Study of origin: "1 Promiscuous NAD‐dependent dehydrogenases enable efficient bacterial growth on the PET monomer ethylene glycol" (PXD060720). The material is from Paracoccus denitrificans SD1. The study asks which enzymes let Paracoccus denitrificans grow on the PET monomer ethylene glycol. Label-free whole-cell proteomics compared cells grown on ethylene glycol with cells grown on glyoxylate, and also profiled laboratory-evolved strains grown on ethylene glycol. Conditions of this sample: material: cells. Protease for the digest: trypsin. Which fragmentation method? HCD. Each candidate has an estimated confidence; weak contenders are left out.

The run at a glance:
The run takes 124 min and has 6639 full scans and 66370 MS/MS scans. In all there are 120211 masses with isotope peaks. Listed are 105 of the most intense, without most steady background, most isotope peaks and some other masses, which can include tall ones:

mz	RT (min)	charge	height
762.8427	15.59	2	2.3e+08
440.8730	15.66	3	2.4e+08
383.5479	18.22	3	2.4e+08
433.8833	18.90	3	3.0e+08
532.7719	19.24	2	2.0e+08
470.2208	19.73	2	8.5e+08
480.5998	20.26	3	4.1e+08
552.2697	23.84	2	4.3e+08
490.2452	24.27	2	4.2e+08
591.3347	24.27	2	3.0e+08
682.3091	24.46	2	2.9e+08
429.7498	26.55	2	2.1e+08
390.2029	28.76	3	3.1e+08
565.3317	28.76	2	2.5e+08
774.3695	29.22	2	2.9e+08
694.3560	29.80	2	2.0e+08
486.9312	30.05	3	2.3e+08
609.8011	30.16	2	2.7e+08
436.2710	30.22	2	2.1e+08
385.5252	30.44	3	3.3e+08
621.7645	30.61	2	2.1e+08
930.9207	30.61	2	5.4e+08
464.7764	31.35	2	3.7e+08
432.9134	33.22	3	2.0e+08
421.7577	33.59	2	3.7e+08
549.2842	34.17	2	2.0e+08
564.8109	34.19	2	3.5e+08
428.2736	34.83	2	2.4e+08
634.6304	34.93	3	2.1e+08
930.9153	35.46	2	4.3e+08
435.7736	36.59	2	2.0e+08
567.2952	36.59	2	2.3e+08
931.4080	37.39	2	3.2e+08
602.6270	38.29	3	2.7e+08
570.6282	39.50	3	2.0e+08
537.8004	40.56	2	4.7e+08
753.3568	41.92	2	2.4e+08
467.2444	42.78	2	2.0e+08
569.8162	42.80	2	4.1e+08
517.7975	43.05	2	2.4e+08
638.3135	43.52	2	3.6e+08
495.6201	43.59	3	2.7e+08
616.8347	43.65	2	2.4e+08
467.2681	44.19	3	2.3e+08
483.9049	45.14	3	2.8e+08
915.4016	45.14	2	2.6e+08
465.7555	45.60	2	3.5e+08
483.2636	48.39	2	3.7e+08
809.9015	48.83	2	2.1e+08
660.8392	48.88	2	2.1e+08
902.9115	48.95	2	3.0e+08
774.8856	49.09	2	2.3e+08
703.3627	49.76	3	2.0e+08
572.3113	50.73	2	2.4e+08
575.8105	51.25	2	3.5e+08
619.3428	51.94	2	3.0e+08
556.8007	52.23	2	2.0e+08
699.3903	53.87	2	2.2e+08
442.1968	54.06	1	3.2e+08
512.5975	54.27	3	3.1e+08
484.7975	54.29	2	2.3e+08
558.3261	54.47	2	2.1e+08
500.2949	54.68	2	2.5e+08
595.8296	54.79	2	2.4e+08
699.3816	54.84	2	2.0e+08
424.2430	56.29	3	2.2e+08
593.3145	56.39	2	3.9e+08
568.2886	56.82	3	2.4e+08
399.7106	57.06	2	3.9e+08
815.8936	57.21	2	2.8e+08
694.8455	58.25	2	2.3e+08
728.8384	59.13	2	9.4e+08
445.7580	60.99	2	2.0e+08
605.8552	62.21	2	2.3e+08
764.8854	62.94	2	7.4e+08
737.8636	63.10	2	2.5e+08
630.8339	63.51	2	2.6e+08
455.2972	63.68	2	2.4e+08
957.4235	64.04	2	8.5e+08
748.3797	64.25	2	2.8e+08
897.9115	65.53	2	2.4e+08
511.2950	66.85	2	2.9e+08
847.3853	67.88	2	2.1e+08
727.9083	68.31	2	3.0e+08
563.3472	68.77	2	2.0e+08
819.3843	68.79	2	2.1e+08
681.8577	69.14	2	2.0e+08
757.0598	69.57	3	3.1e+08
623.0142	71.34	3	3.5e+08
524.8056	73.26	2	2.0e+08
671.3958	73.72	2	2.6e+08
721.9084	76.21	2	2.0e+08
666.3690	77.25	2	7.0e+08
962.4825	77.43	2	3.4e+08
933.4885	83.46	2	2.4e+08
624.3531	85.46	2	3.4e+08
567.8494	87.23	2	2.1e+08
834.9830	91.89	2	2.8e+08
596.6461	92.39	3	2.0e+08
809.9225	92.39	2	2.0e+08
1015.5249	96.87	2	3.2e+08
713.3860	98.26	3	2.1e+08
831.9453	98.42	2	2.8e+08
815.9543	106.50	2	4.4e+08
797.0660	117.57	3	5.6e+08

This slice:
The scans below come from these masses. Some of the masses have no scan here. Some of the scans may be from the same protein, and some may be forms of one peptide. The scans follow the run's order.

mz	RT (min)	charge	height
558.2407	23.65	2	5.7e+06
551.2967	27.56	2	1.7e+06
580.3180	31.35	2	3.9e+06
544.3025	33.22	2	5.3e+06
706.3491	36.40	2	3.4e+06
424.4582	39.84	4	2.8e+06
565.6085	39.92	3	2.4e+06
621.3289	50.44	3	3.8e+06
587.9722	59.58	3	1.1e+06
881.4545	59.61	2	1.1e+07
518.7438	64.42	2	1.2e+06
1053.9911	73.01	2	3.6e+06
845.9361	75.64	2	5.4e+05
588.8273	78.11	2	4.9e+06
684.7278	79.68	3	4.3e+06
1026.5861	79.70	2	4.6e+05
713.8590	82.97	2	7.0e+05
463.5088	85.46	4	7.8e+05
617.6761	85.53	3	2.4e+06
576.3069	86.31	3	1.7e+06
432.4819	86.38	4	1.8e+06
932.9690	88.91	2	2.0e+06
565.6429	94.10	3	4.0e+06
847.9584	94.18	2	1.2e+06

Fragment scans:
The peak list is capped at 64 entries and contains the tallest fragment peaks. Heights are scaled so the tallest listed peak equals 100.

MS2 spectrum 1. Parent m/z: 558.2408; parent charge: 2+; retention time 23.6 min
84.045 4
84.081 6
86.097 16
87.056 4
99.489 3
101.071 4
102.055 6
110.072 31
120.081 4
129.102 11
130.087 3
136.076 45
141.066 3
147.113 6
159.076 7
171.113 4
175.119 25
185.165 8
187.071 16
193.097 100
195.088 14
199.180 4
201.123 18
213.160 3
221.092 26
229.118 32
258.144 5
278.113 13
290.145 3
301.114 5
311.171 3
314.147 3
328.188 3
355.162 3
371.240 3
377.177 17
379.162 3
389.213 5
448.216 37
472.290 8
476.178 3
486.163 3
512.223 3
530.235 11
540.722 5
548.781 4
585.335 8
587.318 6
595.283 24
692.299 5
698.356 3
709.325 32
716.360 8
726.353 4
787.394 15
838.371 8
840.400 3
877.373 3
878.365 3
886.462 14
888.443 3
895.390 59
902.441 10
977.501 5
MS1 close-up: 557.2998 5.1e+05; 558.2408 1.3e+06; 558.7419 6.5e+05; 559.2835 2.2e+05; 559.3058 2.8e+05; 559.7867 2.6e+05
Peptide matches:
#1 GYGENFASDR, probability 0.99
Matched peaks: 84.045 [immonium E-H2O]; 87.056 [immonium N]; 102.055 [immonium E]; 120.081 [immonium F]; 136.076 [immonium Y]; 141.066 [int. AS-H2O]; 159.076 [int. AS]; 175.119 [y1]; 187.071 [int. GE]; 193.097 [a2]; 221.092 [b2]; 278.113 [b3]; 290.145 [y2]; 301.114 [int. GEN]; 377.177 [y3]; 448.216 [y4]; 595.283 [y5]; 692.299 [y6-NH3]; 709.325 [y6]; 838.371 [y7]; 877.373 [y8-H2O]; 878.365 [y8-NH3]; 895.390 [y8]

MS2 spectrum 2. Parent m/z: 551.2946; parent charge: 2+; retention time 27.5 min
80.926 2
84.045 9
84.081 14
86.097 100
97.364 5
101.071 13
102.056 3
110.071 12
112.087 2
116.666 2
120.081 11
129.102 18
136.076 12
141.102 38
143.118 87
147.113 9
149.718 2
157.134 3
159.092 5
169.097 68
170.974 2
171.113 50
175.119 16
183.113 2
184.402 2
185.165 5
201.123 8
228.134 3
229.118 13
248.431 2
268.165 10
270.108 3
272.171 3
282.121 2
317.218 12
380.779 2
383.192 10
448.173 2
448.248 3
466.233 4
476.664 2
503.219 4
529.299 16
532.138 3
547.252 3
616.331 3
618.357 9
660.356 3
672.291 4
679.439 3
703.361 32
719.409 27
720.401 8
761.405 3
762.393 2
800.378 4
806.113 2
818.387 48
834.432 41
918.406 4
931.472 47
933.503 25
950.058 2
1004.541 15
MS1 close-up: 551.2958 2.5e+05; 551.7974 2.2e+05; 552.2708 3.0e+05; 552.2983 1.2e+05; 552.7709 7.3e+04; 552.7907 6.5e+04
Peptide matches:
#1 AVIDSSPDGIK, probability 0.99
Matched peaks: 84.081 [immonium K-NH3]; 86.097 [immonium L/I]; 129.102 [y1-H2O]; 143.118 [a2]; 147.113 [y1]; 171.113 [b2]; 201.123 [int. ID-CO]; 229.118 [int. ID]; 270.108 [int. PDG]; 317.218 [y3]; 383.192 [int. PDGI]; 529.299 [y5]; 616.331 [y6]; 703.361 [y7]; 800.378 [y8-H2O]; 818.387 [y8]; 931.472 [y9]

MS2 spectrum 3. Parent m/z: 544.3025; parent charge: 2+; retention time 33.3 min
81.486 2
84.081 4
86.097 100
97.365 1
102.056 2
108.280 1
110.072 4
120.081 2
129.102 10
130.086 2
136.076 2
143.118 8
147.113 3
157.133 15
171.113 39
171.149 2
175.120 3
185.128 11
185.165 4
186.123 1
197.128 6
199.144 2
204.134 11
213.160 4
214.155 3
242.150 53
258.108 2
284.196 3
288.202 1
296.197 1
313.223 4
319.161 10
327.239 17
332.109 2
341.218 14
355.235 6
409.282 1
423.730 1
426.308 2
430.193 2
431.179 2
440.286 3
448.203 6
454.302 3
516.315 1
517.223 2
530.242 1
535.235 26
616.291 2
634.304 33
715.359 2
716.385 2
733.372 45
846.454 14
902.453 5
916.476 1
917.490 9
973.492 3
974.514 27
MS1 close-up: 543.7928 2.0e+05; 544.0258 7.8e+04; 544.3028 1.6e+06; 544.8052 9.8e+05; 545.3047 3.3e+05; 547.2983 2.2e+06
Peptide matches:
#1 IGAIVVSEDGK, probability 0.99
Matched peaks: 84.081 [immonium K-NH3]; 86.097 [immonium L/I]; 102.056 [immonium E]; 129.102 [y1-H2O]; 130.086 [y1-NH3]; 143.118 [a2]; 147.113 [y1]; 157.133 [int. AI-CO]; 171.113 [b2]; 171.149 [int. VV-CO]; 185.128 [int. AI]; 185.165 [int. IV-CO]; 186.123 [y2-H2O]; 199.144 [int. VV]; 204.134 [y2]; 213.160 [int. IV]; 214.155 [a3]; 242.150 [b3]; 284.196 [int. AIV]; 319.161 [y3]; 327.239 [a4]; 332.109 [int. SED]; 341.218 [int. GAIV]; 355.235 [b4]; 423.730 [y8^2]; 426.308 [a5]; 430.193 [y4-H2O]; 431.179 [y4-NH3]; 448.203 [y4]; 454.302 [b5]; 517.223 [y5-H2O]; 535.235 [y5]; 616.291 [y6-H2O]; 634.304 [y6]; 715.359 [y7-H2O]; 733.372 [y7]; 846.454 [y8]; 917.490 [y9]; 974.514 [y10]

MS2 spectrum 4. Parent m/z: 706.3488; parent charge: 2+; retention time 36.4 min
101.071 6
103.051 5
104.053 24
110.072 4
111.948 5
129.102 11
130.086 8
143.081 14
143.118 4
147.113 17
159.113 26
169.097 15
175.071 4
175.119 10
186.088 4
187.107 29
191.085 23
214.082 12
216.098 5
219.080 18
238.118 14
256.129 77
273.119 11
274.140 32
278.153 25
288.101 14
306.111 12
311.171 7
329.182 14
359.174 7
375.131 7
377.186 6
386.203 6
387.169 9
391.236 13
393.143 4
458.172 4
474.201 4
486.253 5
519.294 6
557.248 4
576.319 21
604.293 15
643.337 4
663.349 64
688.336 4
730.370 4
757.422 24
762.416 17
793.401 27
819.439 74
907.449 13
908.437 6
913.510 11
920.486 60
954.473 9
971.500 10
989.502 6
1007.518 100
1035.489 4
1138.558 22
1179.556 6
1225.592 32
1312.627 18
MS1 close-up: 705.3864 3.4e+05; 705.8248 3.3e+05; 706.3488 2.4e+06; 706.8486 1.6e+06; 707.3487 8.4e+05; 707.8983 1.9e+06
Peptide matches:
#1 VSSMSTGVSGQIMK, probability 0.99
Matched peaks: 101.071 [immonium Q]; 104.053 [immonium M]; 129.102 [y1-H2O]; 130.086 [y1-NH3]; 147.113 [y1]; 159.113 [a2]; 169.097 [b2-H2O]; 175.071 [int. SS]; 186.088 [int. GQ]; 187.107 [b2]; 191.085 [int. SM-CO]; 219.080 [int. SM]; 256.129 [b3-H2O]; 273.119 [int. SGQ]; 274.140 [b3]; 278.153 [y2]; 288.101 [int. SSM-H2O]; 306.111 [int. SSM]; 386.203 [int. SGQI]; 387.169 [b4-H2O]; 391.236 [y3]; 393.143 [int. SSMS]; 474.201 [b5-H2O]; 519.294 [y4]; 576.319 [y5]; 604.293 [y12-H2O^2]; 663.349 [y6]; 762.416 [y7]; 819.439 [y8]; 920.486 [y9]; 989.502 [y10-H2O]; 1007.518 [y10]; 1138.558 [y11]; 1225.592 [y12]; 1312.627 [y13]

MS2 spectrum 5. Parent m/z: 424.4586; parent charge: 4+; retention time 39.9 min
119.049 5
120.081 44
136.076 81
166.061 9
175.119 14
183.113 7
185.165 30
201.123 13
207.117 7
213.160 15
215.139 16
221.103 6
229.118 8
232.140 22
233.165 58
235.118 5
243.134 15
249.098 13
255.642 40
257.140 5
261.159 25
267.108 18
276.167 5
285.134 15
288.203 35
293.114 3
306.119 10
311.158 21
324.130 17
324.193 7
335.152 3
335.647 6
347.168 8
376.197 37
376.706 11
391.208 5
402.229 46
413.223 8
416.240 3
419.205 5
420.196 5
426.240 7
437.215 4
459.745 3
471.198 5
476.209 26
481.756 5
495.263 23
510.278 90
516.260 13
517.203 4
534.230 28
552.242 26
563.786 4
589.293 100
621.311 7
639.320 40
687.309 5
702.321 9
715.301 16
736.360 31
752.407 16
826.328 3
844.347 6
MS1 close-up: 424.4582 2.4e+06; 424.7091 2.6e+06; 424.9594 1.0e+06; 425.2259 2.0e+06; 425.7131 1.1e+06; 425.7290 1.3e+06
Peptide matches:
#1 EHGLDYEVIEPHTR, probability 0.99
Matched peaks: 136.076 [immonium Y]; 175.119 [y1]; 185.165 [int. VI-CO]; 201.123 [int. LD-CO]; 207.117 [y3^2]; 213.160 [int. VI]; 215.139 [int. IE-CO]; 229.118 [int. LD]; 235.118 [int. PH]; 243.134 [int. IE]; 249.098 [b2-H2O]; 255.642 [y4^2]; 267.108 [b2]; 276.167 [y2]; 293.114 [int. YE]; 306.119 [b3-H2O]; 311.158 [y5-H2O^2]; 324.130 [b3]; 376.706 [y6^2]; 413.223 [y3]; 419.205 [b4-H2O]; 426.240 [y7^2]; 437.215 [b4]; 481.756 [y8-H2O^2]; 510.278 [y4]; 534.230 [b5-H2O]; 552.242 [b5]; 621.311 [y5-H2O]; 639.320 [y5]; 687.309 [a6]; 715.301 [b6]; 752.407 [y6]; 826.328 [b7-H2O]; 844.347 [b7]
Another precursor seems to contribute: LFLEDGR/2 at m/z 425.23, with 232.140 [y2]; 261.159 [b2]; 347.168 [y3]; 476.209 [y4]; 589.293 [y5]; 736.360 [y6]

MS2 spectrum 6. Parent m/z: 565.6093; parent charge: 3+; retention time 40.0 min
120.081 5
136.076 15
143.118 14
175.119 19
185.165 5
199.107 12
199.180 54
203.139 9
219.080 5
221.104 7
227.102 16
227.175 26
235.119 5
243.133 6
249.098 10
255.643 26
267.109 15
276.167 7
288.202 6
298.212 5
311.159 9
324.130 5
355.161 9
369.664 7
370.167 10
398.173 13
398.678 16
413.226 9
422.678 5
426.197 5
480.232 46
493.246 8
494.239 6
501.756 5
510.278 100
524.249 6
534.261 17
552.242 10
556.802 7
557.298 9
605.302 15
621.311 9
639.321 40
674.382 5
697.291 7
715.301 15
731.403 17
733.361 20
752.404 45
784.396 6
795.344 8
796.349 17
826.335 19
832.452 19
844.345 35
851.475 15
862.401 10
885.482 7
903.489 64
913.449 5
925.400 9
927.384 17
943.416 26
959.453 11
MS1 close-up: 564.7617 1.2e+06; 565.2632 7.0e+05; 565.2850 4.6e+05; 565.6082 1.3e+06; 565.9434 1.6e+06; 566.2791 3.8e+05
Same neutral mass as scan 5, in a different charge state and at about the same time. Shared peaks include scan 5's b7, y1, y2, y3, y4, y4^2, y5 and y6.
Peptide matches:
#1 EHGLDYEVIEPHTR, probability 0.99
Matched peaks: 136.076 [immonium Y]; 175.119 [y1]; 199.107 [int. EP-CO]; 227.102 [int. EP]; 235.119 [int. PH]; 243.133 [int. IE]; 249.098 [b2-H2O]; 255.643 [y4^2]; 267.109 [b2]; 276.167 [y2]; 311.159 [y5-H2O^2]; 324.130 [b3]; 413.226 [y3]; 422.678 [b7^2]; 510.278 [y4]; 524.249 [a5]; 552.242 [b5]; 621.311 [y5-H2O]; 639.321 [y5]; 697.291 [b6-H2O]; 715.301 [b6]; 752.404 [y6]; 826.335 [b7-H2O]; 844.345 [b7]; 851.475 [y7]; 925.400 [b8-H2O]; 943.416 [b8]
Another precursor seems to contribute: IIATGSVAEIR/2 at m/z 565.33, with 227.175 [b2]; 288.202 [y2]; 298.212 [b3]; 674.382 [y6]; 731.403 [y7]; 832.452 [y8]; 903.489 [y9]

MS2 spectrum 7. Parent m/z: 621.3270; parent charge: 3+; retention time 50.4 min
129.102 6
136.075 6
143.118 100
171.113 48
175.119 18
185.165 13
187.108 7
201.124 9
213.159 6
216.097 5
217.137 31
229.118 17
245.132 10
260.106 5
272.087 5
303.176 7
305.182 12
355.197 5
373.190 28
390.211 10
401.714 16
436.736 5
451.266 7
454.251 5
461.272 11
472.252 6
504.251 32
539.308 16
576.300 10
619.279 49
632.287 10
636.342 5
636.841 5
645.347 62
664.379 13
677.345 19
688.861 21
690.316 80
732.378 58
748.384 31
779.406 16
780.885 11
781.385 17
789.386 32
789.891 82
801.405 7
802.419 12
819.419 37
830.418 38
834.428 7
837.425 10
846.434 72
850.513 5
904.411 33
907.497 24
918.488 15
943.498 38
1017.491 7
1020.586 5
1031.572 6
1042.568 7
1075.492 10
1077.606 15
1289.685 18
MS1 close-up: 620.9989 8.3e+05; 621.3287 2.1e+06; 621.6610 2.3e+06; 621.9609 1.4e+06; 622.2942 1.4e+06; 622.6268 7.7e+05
Against scan 2, this peptide measures about 760.38 Da heavier. Recurring here: that scan's b2. Moved by the same mass: scan 2's y1 to 907.497 (y7 here), y3 to 1077.606 (y9 here), y5 to 1289.685 (y11 here).
Peptide matches:
#1 AVIDSSPDGIKDNVLYR, probability 0.99
Matched peaks: 136.075 [immonium Y]; 143.118 [a2]; 171.113 [b2]; 175.119 [y1]; 185.165 [int. VI-CO]; 201.124 [int. ID-CO]; 213.159 [int. VI]; 229.118 [int. ID]; 451.266 [y3]; 454.251 [y7^2]; 539.308 [y9^2]; 636.342 [y11-H2O^2]; 636.841 [y11-H2O^2+i]; 645.347 [y11^2]; 664.379 [y5]; 688.861 [y12^2]; 732.378 [y13^2]; 779.406 [y6]; 780.885 [y14-H2O^2]; 781.385 [y14-NH3^2]; 789.891 [y14^2]; 837.425 [y15-H2O^2]; 846.434 [y15^2]; 907.497 [y7]; 1020.586 [y8]; 1077.606 [y9]; 1289.685 [y11]
Another precursor seems to contribute: MIQMQTNLDVADNSGAR/3 at m/z 621.96, with 245.132 [b2]; 303.176 [y3]; 373.190 [b3]; 390.211 [y4]; 504.251 [y5]; 619.279 [y6]; 632.287 [b5]; 690.316 [y7]; 789.386 [y8]; 904.411 [y9]; 1017.491 [y10]; 1075.492 [b9]

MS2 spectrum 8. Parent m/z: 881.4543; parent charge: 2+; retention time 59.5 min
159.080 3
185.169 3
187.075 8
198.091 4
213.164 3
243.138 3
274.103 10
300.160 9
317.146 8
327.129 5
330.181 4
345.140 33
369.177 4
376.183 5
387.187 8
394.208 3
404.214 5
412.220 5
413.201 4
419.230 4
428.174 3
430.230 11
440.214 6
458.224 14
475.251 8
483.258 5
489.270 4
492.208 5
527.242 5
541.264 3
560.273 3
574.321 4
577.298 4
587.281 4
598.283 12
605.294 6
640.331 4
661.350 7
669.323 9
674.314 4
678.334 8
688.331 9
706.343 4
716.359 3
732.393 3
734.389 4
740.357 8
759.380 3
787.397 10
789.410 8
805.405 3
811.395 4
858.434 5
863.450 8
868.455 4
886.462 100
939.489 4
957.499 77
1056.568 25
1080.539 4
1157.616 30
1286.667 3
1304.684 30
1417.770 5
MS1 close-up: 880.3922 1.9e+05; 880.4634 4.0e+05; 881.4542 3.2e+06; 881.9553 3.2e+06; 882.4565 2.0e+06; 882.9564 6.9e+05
Peptide matches:
#1 ASGEIFTVAPGASVADAAK, probability 0.99
Matched peaks: 274.103 [int. SGE]; 317.146 [a4]; 327.129 [b4-H2O]; 345.140 [b4]; 387.187 [y4-NH3]; 404.214 [y4]; 412.220 [int. PGASV]; 419.230 [int. FTVA]; 430.230 [a5]; 440.214 [b5-H2O]; 458.224 [b5]; 475.251 [y5]; 483.258 [int. PGASVA]; 574.321 [y6]; 577.298 [a6]; 587.281 [b6-H2O]; 605.294 [b6]; 661.350 [y7]; 688.331 [b7-H2O]; 706.343 [b7]; 732.393 [y8]; 787.397 [b8-H2O]; 789.410 [y9]; 805.405 [b8]; 858.434 [b9-H2O]; 868.455 [y10-H2O]; 886.462 [y10]; 939.489 [y11-H2O]; 957.499 [y11]; 1056.568 [y12]; 1157.616 [y13]; 1286.667 [y14-H2O]; 1304.684 [y14]; 1417.770 [y15]

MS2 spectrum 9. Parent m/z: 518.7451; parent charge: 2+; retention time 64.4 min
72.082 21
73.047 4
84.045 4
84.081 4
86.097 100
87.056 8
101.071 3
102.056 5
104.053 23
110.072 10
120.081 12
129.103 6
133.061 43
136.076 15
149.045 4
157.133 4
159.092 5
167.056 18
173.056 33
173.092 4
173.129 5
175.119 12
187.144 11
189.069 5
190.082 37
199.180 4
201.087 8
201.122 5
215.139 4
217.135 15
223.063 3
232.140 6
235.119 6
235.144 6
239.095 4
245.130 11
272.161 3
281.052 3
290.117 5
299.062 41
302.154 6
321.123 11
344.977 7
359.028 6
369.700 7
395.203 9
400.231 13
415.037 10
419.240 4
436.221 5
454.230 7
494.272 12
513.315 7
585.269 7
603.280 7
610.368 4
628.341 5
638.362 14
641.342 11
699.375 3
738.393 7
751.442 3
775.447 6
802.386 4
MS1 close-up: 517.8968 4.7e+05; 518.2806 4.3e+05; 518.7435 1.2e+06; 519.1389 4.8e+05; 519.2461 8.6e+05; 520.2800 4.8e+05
Peptide matches:
#1 EALTGMIMGN, probability 0.99
Matched peaks: 84.045 [immonium E-H2O]; 86.097 [immonium L/I]; 87.056 [immonium N]; 102.056 [a1]; 104.053 [immonium M]; 133.061 [y1]; 173.056 [y2-NH3]; 173.092 [a2]; 187.144 [int. LT-CO]; 189.069 [int. GM]; 190.082 [y2]; 201.087 [b2]; 215.139 [int. LT]; 217.135 [int. MI-CO]; 245.130 [int. MI]; 272.161 [int. LTG]; 290.117 [int. TGM]; 302.154 [int. GMI]; 321.123 [y3]; 454.230 [b5-H2O]; 585.269 [b6-H2O]; 603.280 [b6]

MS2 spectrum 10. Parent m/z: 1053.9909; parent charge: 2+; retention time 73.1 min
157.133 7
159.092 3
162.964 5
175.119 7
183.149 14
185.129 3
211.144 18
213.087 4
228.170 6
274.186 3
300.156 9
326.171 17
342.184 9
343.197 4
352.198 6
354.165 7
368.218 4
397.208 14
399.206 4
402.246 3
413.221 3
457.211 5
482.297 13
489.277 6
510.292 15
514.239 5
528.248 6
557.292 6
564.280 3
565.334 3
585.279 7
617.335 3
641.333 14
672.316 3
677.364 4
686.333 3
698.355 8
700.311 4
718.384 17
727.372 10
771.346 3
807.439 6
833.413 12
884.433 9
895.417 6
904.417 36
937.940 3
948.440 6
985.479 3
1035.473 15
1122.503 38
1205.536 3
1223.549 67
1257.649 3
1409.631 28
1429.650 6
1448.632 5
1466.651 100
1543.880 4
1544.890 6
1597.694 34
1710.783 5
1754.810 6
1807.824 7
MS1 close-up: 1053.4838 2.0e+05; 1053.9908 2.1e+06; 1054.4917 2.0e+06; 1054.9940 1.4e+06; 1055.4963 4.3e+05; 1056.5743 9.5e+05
Peptide matches:
#1 AIDPLMGWTSSDDTQSQVR, probability 0.99
Matched peaks: 157.133 [a2]; 159.092 [immonium W]; 175.119 [y1]; 183.149 [int. PL-CO]; 185.129 [b2]; 211.144 [int. PL]; 213.087 [int. DP]; 274.186 [y2]; 300.156 [b3]; 326.171 [int. IDP]; 342.184 [int. PLM]; 397.208 [b4]; 399.206 [int. PLMG]; 402.246 [y3]; 457.211 [int. DPLM]; 482.297 [a5]; 489.277 [y4]; 510.292 [b5]; 617.335 [y5]; 641.333 [b6]; 686.333 [int. PLMGWT]; 698.355 [b7]; 718.384 [y6]; 833.413 [y7]; 884.433 [b8]; 895.417 [y16-H2O^2]; 904.417 [y16^2]; 948.440 [y8]; 985.479 [b9]; 1035.473 [y9]; 1122.503 [y10]; 1205.536 [y11-H2O]; 1223.549 [y11]; 1409.631 [y12]; 1448.632 [y13-H2O]; 1466.651 [y13]; 1597.694 [y14]; 1710.783 [y15]; 1807.824 [y16]

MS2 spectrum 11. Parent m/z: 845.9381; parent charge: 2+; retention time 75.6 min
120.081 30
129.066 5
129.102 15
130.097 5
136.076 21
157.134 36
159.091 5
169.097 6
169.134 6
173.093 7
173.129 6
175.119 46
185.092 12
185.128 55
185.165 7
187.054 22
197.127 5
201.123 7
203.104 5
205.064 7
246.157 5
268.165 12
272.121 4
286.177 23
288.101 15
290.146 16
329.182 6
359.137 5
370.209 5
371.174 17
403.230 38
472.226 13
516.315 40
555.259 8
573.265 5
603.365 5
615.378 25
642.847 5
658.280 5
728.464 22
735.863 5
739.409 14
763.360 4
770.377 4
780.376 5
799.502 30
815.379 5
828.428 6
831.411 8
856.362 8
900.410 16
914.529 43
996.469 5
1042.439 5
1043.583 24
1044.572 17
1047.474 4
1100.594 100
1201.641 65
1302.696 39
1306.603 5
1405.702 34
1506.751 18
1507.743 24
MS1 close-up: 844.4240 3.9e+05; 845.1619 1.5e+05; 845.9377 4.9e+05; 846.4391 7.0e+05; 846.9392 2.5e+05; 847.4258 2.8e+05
Peptide matches:
#1 LATCTTGEDALVILDR, probability 0.90
Matched peaks: 157.134 [a2]; 173.093 [int. AT]; 175.119 [y1]; 185.092 [int. TT-H2O]; 185.128 [b2]; 187.054 [int. TC-H2O]; 203.104 [int. TT]; 205.064 [int. TC]; 268.165 [b3-H2O]; 286.177 [b3]; 290.146 [y2]; 371.174 [b4-H2O]; 403.230 [y3]; 472.226 [b5-H2O]; 516.315 [y4]; 573.265 [b6-H2O]; 615.378 [y5]; 642.847 [y12-H2O^2]; 728.464 [y6]; 799.502 [y7]; 914.529 [y8]; 1043.583 [y9]; 1100.594 [y10]; 1201.641 [y11]; 1302.696 [y12]; 1405.702 [y13]; 1506.751 [y14]; 1507.743 [y14+i]

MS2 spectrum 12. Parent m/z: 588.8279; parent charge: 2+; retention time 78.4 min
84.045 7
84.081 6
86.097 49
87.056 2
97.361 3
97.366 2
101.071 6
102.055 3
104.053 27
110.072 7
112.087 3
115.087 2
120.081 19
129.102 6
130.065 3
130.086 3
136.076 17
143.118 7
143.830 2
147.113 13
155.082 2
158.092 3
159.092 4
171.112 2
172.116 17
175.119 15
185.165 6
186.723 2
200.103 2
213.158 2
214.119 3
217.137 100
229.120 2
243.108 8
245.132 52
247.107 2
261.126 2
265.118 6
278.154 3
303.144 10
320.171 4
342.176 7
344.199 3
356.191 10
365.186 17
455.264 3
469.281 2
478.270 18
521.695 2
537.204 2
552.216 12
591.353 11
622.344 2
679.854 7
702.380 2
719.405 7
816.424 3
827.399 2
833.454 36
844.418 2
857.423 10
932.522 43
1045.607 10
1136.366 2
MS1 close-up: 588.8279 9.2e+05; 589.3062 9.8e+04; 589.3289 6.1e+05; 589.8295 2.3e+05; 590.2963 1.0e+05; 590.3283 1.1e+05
Peptide matches:
#1 MLVNQILSMK, probability 0.99
Matched peaks: 84.045 [immonium Q-NH3]; 84.081 [immonium K-NH3]; 86.097 [immonium L/I]; 87.056 [immonium N]; 101.071 [immonium Q]; 104.053 [immonium M]; 129.102 [y1-H2O]; 130.086 [y1-NH3]; 147.113 [y1]; 185.165 [int. LV-CO]; 213.158 [int. LV]; 214.119 [int. VN]; 217.137 [a2]; 243.108 [int. NQ]; 245.132 [b2]; 261.126 [y2-NH3]; 278.154 [y2]; 342.176 [int. VNQ]; 344.199 [b3]; 356.191 [int. NQI]; 365.186 [y3]; 455.264 [int. LVNQ]; 478.270 [y4]; 591.353 [y5]; 702.380 [y6-NH3]; 719.405 [y6]; 816.424 [y7-NH3]; 833.454 [y7]; 932.522 [y8]; 1045.607 [y9]

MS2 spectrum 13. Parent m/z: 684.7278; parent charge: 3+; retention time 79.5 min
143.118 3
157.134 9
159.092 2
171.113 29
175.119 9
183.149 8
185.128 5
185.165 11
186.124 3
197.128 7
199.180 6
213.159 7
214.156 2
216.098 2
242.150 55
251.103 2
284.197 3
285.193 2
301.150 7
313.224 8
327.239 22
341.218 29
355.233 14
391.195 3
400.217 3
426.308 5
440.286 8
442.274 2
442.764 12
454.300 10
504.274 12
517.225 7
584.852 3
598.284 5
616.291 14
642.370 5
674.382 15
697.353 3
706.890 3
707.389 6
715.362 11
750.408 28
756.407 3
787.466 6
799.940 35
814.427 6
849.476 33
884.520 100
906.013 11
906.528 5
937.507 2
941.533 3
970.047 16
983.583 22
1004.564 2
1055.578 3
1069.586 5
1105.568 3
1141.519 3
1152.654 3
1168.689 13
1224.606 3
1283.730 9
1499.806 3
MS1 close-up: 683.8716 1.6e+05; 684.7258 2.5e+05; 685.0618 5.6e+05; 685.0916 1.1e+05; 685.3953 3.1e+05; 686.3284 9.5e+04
Relative to scan 3, this peptide measures about 964.57 Da heavier. The peaks in common include scan 3's b2, b3, b4 and b5. Moved by the same mass, divided by the ion's charge: scan 3's y2 to 1168.689 (y11 here), y3 to 1283.730 (y12 here), y5 to 1499.806 (y14 here), y8^2 to 906.013 (y17^2 here).
Peptide matches:
#1 IGAIVVSEDGKVPLGILSER, probability 0.99
Matched peaks: 143.118 [a2]; 157.134 [int. AI-CO]; 171.113 [b2]; 175.119 [y1]; 185.128 [int. AI]; 185.165 [int. IV-CO]; 186.124 [int. GK]; 197.128 [int. VP]; 213.159 [int. IV]; 214.156 [a3]; 242.150 [b3]; 284.197 [int. AIV]; 285.193 [int. GKV]; 301.150 [int. DGK]; 327.239 [a4]; 341.218 [int. GAIV]; 355.233 [b4]; 391.195 [y3]; 400.217 [int. DGKV]; 426.308 [a5]; 442.764 [y8^2]; 454.300 [b5]; 504.274 [y4]; 584.852 [y11^2]; 642.370 [y12^2]; 674.382 [y6]; 706.890 [y13^2]; 750.408 [y14^2]; 787.466 [y7]; 799.940 [y15^2]; 849.476 [y16^2]; 884.520 [y8]; 906.013 [y17^2]; 941.533 [y18^2]; 970.047 [y19^2]; 983.583 [y9]; 1069.586 [b11]; 1168.689 [y11]; 1283.730 [y12]; 1499.806 [y14]

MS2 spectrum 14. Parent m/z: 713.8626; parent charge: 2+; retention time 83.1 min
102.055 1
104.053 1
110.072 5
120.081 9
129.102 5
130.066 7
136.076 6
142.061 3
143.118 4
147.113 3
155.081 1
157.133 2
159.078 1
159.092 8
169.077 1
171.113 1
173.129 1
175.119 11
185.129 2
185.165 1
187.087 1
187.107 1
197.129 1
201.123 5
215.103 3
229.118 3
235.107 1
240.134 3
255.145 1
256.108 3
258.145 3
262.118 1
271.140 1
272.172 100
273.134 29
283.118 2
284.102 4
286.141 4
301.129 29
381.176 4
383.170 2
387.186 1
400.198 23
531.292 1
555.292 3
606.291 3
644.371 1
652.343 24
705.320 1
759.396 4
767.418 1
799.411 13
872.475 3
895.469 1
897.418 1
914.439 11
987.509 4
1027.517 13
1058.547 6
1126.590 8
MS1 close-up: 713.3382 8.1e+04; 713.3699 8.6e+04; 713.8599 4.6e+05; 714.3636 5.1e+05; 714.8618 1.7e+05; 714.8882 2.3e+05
Peptide matches:
#1 NWVLDFPPADPR, probability 0.90
Matched peaks: 120.081 [immonium F]; 159.092 [immonium W]; 175.119 [y1]; 201.123 [int. LD-CO]; 229.118 [int. LD]; 255.145 [y2-NH3]; 272.172 [y2]; 273.134 [a2]; 283.118 [b2-H2O]; 284.102 [b2-NH3]; 301.129 [b2]; 381.176 [int. PPAD]; 383.170 [b3-NH3]; 400.198 [b3]; 555.292 [y5]; 652.343 [y6]; 799.411 [y7]; 897.418 [y8-NH3]; 914.439 [y8]; 1027.517 [y9]; 1126.590 [y10]

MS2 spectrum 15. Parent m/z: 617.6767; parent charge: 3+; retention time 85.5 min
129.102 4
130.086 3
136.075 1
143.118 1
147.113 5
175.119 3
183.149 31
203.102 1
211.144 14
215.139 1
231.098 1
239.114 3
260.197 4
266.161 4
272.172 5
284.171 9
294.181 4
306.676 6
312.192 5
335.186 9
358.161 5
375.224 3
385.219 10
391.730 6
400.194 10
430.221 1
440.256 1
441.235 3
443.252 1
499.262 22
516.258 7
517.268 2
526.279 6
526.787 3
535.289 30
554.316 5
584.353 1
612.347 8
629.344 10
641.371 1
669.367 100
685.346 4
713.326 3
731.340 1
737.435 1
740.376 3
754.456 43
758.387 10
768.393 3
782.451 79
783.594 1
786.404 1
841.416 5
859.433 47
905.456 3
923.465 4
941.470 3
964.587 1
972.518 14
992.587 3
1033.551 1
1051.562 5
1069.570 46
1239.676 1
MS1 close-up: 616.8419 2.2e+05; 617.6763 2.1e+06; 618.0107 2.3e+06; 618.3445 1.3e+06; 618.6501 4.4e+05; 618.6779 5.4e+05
Peptide matches:
#1 RGADVLGLPITELMTHK, probability 0.99
Matched peaks: 129.102 [y1-H2O]; 130.086 [y1-NH3]; 147.113 [y1]; 183.149 [int. LP-CO]; 203.102 [int. TE-CO]; 211.144 [int. LP]; 215.139 [int. IT]; 231.098 [int. TE]; 239.114 [int. TH]; 266.161 [y2-H2O]; 284.171 [y2]; 294.181 [int. PIT-H2O]; 306.676 [b6^2]; 312.192 [int. PIT]; 335.186 [b7^2]; 385.219 [y3]; 391.730 [b8^2]; 400.194 [b4]; 430.221 [y7^2]; 440.256 [b9^2]; 441.235 [int. PITE]; 499.262 [b5]; 516.258 [y4]; 526.279 [y9-H2O^2]; 535.289 [y9^2]; 554.316 [int. PITEL]; 584.353 [a6]; 612.347 [b6]; 629.344 [y5]; 641.371 [a7]; 669.367 [b7]; 740.376 [y6-H2O]; 754.456 [a8]; 758.387 [y6]; 782.451 [b8]; 841.416 [y7-H2O]; 859.433 [y7]; 964.587 [a10]; 972.518 [y8]; 992.587 [b10]; 1051.562 [y9-H2O]; 1069.570 [y9]; 1239.676 [y11]

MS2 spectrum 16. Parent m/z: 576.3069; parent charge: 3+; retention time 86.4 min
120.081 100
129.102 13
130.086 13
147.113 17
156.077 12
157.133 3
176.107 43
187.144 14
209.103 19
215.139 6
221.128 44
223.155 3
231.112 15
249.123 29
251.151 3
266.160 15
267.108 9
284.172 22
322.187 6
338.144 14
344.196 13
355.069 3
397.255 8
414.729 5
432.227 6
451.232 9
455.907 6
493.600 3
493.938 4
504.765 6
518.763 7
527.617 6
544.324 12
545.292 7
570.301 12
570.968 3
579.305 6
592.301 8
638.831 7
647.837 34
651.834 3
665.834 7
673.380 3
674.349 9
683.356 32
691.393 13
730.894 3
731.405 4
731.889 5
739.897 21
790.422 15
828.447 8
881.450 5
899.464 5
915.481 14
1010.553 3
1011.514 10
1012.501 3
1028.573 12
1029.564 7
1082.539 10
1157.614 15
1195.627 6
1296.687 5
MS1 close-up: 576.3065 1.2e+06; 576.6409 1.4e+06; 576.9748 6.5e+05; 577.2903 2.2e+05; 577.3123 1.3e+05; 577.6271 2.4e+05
Peptide matches:
#1 FTIAHELSHFFLHK, probability 0.99
Matched peaks: 120.081 [immonium F]; 129.102 [y1-H2O]; 130.086 [y1-NH3]; 147.113 [y1]; 187.144 [int. TI-CO]; 209.103 [int. AH]; 215.139 [int. TI]; 221.128 [a2]; 223.155 [int. LH-CO]; 231.112 [b2-H2O]; 249.123 [b2]; 251.151 [int. LH]; 266.160 [y2-H2O]; 267.108 [int. HE]; 284.172 [y2]; 322.187 [int. IAH]; 338.144 [int. AHE]; 344.196 [b3-H2O]; 397.255 [y3]; 414.729 [y6^2]; 451.232 [int. IAHE]; 455.907 [y11^3]; 493.600 [y12^3]; 493.938 [y12^3+i]; 518.763 [b9^2]; 544.324 [y4]; 570.301 [b5]; 579.305 [y9^2]; 592.301 [b10^2]; 638.831 [y10-H2O^2]; 647.837 [y10^2]; 665.834 [b11^2]; 674.349 [y11-H2O^2]; 683.356 [y11^2]; 691.393 [y5]; 730.894 [y12-H2O^2]; 739.897 [y12^2]; 790.422 [y13^2]; 828.447 [y6]; 881.450 [b8-H2O]; 899.464 [b8]; 915.481 [y7]; 1010.553 [y8-H2O]; 1028.573 [y8]; 1157.614 [y9]

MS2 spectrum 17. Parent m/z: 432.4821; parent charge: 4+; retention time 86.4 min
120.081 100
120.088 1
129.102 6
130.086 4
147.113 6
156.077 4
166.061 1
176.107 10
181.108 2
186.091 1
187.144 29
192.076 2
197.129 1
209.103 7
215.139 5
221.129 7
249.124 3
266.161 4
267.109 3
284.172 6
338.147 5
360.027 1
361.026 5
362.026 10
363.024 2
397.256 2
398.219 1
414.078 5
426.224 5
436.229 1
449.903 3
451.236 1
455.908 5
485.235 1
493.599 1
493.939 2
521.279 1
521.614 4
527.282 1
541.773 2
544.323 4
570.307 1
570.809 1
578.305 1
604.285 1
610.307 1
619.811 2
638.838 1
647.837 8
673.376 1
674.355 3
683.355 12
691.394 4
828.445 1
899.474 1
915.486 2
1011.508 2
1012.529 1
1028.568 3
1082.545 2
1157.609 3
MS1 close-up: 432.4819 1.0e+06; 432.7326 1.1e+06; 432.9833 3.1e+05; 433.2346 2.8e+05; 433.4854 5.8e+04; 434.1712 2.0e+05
Same neutral mass as scan 16, at another charge and at about the same time. Recurring here: that scan's y6, y7, y8, y9, y10^2, y11^2, y11^3 and y12^3.
Peptide matches:
#1 FTIAHELSHFFLHK, probability 0.99
Matched peaks: 120.081 [immonium F]; 129.102 [y1-H2O]; 130.086 [y1-NH3]; 147.113 [y1]; 181.108 [int. AH-CO]; 187.144 [int. TI-CO]; 197.129 [int. TI-H2O]; 209.103 [int. AH]; 215.139 [int. TI]; 221.129 [a2]; 249.124 [b2]; 266.161 [y2-H2O]; 267.109 [int. HE]; 284.172 [y2]; 338.147 [int. AHE]; 397.256 [y3]; 398.219 [int. FLH]; 455.908 [y11^3]; 493.599 [y12^3]; 527.282 [y13^3]; 544.323 [y4]; 570.307 [b5]; 638.838 [y10-H2O^2]; 647.837 [y10^2]; 683.355 [y11^2]; 691.394 [y5]; 828.445 [y6]; 899.474 [b8]; 915.486 [y7]; 1028.568 [y8]; 1157.609 [y9]

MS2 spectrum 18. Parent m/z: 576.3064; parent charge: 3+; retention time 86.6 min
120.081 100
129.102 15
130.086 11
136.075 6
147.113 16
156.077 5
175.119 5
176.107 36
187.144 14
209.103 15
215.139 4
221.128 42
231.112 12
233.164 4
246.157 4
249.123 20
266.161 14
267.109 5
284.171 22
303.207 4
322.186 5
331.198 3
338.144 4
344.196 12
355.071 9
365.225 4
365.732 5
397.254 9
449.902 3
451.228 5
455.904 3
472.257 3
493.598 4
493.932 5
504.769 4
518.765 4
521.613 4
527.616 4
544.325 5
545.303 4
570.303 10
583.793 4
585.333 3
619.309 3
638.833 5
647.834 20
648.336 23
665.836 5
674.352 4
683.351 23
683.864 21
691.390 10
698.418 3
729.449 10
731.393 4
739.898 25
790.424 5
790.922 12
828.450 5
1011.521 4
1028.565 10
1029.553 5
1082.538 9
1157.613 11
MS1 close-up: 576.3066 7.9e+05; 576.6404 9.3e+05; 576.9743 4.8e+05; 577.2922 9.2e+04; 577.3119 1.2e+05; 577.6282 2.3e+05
Same precursor as scan 16 and at about the same time. Recurring here: that scan's y8, y9, y10^2, y11^2, y11^3, y12^2, y12^3 and y13^2.
Peptide matches:
#1 FTIAHELSHFFLHK, probability 0.99
Matched peaks: 120.081 [immonium F]; 129.102 [y1-H2O]; 130.086 [y1-NH3]; 147.113 [y1]; 187.144 [int. TI-CO]; 209.103 [int. AH]; 215.139 [int. TI]; 221.128 [a2]; 231.112 [b2-H2O]; 249.123 [b2]; 266.161 [y2-H2O]; 267.109 [int. HE]; 284.171 [y2]; 322.186 [int. IAH]; 338.144 [int. AHE]; 344.196 [b3-H2O]; 397.254 [y3]; 451.228 [int. IAHE]; 455.904 [y11^3]; 493.598 [y12^3]; 493.932 [y12^3+i]; 518.765 [b9^2]; 544.325 [y4]; 570.303 [b5]; 638.833 [y10-H2O^2]; 647.834 [y10^2]; 648.336 [y10^2+i]; 665.836 [b11^2]; 674.352 [y11-H2O^2]; 683.351 [y11^2]; 691.390 [y5]; 731.393 [y12-NH3^2]; 739.898 [y12^2]; 790.424 [y13^2]; 828.450 [y6]; 1028.565 [y8]; 1157.613 [y9]

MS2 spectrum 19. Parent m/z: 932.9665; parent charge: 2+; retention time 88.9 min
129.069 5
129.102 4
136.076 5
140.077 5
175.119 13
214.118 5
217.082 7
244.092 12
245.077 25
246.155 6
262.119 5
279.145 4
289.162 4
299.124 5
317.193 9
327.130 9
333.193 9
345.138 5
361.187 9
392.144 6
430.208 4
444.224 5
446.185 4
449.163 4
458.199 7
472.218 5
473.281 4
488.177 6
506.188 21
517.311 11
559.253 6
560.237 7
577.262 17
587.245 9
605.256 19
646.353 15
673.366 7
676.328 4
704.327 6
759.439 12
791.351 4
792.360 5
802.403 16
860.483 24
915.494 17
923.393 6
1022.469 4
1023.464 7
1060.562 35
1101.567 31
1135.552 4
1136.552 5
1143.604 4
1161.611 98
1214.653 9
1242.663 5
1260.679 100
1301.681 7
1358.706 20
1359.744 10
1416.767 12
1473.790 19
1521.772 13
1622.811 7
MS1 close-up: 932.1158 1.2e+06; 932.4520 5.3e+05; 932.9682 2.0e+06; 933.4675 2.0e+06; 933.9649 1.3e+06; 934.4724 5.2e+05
Peptide matches:
#1 DEFGGVVTEATIESLAAR, probability 0.99
Matched peaks: 175.119 [y1]; 214.118 [int. GGV]; 217.082 [a2]; 245.077 [b2]; 246.155 [y2]; 262.119 [int. FGG]; 317.193 [y3]; 361.187 [int. FGGV]; 392.144 [b3]; 449.163 [b4]; 488.177 [b5-H2O]; 506.188 [b5]; 517.311 [y5]; 577.262 [a6]; 587.245 [b6-H2O]; 605.256 [b6]; 646.353 [y6]; 676.328 [a7]; 704.327 [b7]; 759.439 [y7]; 860.483 [y8]; 1060.562 [y10]; 1143.604 [y11-H2O]; 1161.611 [y11]; 1242.663 [y12-H2O]; 1260.679 [y12]; 1359.744 [y13]; 1416.767 [y14]; 1473.790 [y15]

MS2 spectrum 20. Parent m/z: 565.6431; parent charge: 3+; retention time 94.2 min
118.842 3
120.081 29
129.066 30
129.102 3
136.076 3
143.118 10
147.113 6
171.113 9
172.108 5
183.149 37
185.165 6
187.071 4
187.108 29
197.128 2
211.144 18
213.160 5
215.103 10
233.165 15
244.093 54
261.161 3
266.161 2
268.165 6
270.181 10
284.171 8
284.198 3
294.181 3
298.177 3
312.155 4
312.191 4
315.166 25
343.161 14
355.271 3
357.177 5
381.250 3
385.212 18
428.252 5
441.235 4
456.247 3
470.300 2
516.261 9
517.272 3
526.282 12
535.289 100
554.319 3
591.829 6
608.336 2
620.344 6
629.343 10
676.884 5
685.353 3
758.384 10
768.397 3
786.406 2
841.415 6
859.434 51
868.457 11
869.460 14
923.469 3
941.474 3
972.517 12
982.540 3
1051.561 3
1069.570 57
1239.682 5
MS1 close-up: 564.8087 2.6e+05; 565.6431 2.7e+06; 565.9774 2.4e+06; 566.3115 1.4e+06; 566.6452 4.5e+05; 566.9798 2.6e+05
Compared with scan 15, this peptide measures about 156.10 Da lighter. Shared peaks include that scan's y4, y5, y6, y7, y8, y9, y9^2 and y11. Shifted by that mass: that scan's b4 to 244.093 (b3 here), b5 to 343.161 (b4 here), b6 to 456.247 (b5 here).
Peptide matches:
#1 GADVLGLPITELMTHK, probability 0.99
Matched peaks: 129.066 [b2]; 129.102 [y1-H2O]; 143.118 [int. LG-CO]; 147.113 [y1]; 171.113 [int. LG]; 183.149 [int. LP-CO]; 185.165 [int. VL-CO]; 187.071 [int. AD]; 187.108 [int. DV-CO]; 211.144 [int. LP]; 213.160 [int. VL]; 215.103 [int. DV]; 244.093 [b3]; 266.161 [y2-H2O]; 268.165 [int. GLP]; 270.181 [int. VLG]; 284.171 [y2]; 284.198 [int. LGL]; 294.181 [int. PIT-H2O]; 312.191 [int. PIT]; 315.166 [a4]; 343.161 [b4]; 381.250 [int. LGLP]; 428.252 [a5]; 441.235 [int. PITE]; 456.247 [b5]; 516.261 [y4]; 526.282 [y9-H2O^2]; 535.289 [y9^2]; 554.319 [int. PITEL]; 591.829 [y10^2]; 608.336 [b7-H2O]; 620.344 [y11^2]; 629.343 [y5]; 676.884 [y12^2]; 758.384 [y6]; 841.415 [y7-H2O]; 859.434 [y7]; 972.517 [y8]; 1051.561 [y9-H2O]; 1069.570 [y9]; 1239.682 [y11]

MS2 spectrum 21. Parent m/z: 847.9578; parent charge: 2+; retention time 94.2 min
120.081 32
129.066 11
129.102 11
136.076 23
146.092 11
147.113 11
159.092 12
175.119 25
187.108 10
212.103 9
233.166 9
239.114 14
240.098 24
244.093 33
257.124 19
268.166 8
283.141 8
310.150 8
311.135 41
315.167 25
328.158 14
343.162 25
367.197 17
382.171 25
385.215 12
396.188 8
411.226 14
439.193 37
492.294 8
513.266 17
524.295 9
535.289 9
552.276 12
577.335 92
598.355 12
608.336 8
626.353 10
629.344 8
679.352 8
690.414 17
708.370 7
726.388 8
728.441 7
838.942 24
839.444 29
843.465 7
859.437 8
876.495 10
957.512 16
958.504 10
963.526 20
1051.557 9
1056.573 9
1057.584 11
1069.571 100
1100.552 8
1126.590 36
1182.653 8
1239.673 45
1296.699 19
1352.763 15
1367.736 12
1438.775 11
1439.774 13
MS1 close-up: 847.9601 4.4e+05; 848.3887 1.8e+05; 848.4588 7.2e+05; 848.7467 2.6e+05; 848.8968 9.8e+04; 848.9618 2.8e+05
The same neutral mass as scan 20, in a different charge state and at about the same time. Recurring here: that scan's b3, b4, y1, y5, y7, y9, y9^2 and y11.
Peptide matches:
#1 GADVLGLPITELMTHK, probability 0.99
Matched peaks: 129.066 [b2]; 129.102 [y1-H2O]; 147.113 [y1]; 244.093 [b3]; 268.166 [int. GLP]; 315.167 [a4]; 343.162 [b4]; 385.215 [y3]; 513.266 [b6]; 535.289 [y9^2]; 598.355 [a7]; 608.336 [b7-H2O]; 626.353 [b7]; 629.344 [y5]; 839.444 [prec-NH3^2]; 859.437 [y7]; 1051.557 [y9-H2O]; 1069.571 [y9]; 1182.653 [y10]; 1239.673 [y11]; 1352.763 [y12]
Another precursor seems to contribute: QQAAGIYSWLPLGYK/2 at m/z 847.95, with 257.124 [b2]; 367.197 [y3]; 577.335 [y5]; 690.414 [y6]; 876.495 [y7]; 963.526 [y8]; 1126.590 [y9]; 1296.699 [y11]; 1367.736 [y12]; 1438.775 [y13]

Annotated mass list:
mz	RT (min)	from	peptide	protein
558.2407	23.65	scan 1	GYGENFASDR	ETC complex I subunit conserved region (A1B1M0)
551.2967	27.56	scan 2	AVIDSSPDGIK	IrrE N-terminal-like domain-containing protein (A1AZ63)
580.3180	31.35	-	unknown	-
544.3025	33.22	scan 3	IGAIVVSEDGK	Putative signal-transduction protein with CBS domains (A1BAJ7)
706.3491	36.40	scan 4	VSSMSTGVSGQIMK	IrrE N-terminal-like domain-containing protein (A1AZ63)
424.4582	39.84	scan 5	EHGLDYEVIEPHTR	ETC complex I subunit conserved region (A1B1M0)
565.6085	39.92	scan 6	EHGLDYEVIEPHTR	ETC complex I subunit conserved region (A1B1M0)
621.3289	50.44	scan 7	AVIDSSPDGIKDNVLYR	IrrE N-terminal-like domain-containing protein (A1AZ63)
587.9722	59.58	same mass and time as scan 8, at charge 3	ASGEIFTVAPGASVADAAK	Putative signal-transduction protein with CBS domains (A1BAJ7)
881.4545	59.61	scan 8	ASGEIFTVAPGASVADAAK	Putative signal-transduction protein with CBS domains (A1BAJ7)
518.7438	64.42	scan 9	EALTGMIMGN	Putative signal-transduction protein with CBS domains (A1BAJ7)
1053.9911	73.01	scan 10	AIDPLMGWTSSDDTQSQVR	ETC complex I subunit conserved region (A1B1M0)
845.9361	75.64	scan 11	LATCTTGEDALVILDR	Putative signal-transduction protein with CBS domains (A1BAJ7)
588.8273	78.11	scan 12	MLVNQILSMK	Putative signal-transduction protein with CBS domains (A1BAJ7)
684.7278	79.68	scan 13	IGAIVVSEDGKVPLGILSER	Putative signal-transduction protein with CBS domains (A1BAJ7)
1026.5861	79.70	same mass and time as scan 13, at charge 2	IGAIVVSEDGKVPLGILSER	Putative signal-transduction protein with CBS domains (A1BAJ7)
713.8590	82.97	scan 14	NWVLDFPPADPR	ETC complex I subunit conserved region (A1B1M0)
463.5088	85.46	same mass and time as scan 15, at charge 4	RGADVLGLPITELMTHK	Putative signal-transduction protein with CBS domains (A1BAJ7)
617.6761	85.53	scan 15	RGADVLGLPITELMTHK	Putative signal-transduction protein with CBS domains (A1BAJ7)
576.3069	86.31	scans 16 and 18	FTIAHELSHFFLHK	IrrE N-terminal-like domain-containing protein (A1AZ63)
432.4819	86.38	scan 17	FTIAHELSHFFLHK	IrrE N-terminal-like domain-containing protein (A1AZ63)
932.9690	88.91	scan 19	DEFGGVVTEATIESLAAR	IrrE N-terminal-like domain-containing protein (A1AZ63)
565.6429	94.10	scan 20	GADVLGLPITELMTHK	Putative signal-transduction protein with CBS domains (A1BAJ7)
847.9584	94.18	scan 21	GADVLGLPITELMTHK	Putative signal-transduction protein with CBS domains (A1BAJ7)

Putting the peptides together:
- Scans 1, 5, 6, 10 and 14: 4 peptides of ETC complex I subunit conserved region (Pden_1309, A1B1M0). These scans cover residues 22-52, 67-80 and 88-97 of its 103 residues.
- Scans 2, 4, 7, 16, 17, 18 and 19: 5 peptides of IrrE N-terminal-like domain-containing protein (Pden_0443, A1AZ63). These scans cover residues 41-54, 74-104 and 135-152 of its 170 residues.
- Scans 3, 8, 9, 11, 12, 13, 15, 20 and 21: 8 peptides of Putative signal-transduction protein with CBS domains (Pden_4477, A1BAJ7). These scans cover residues 1-29, 36-55, 64-96 and 136-145 of its 145 residues.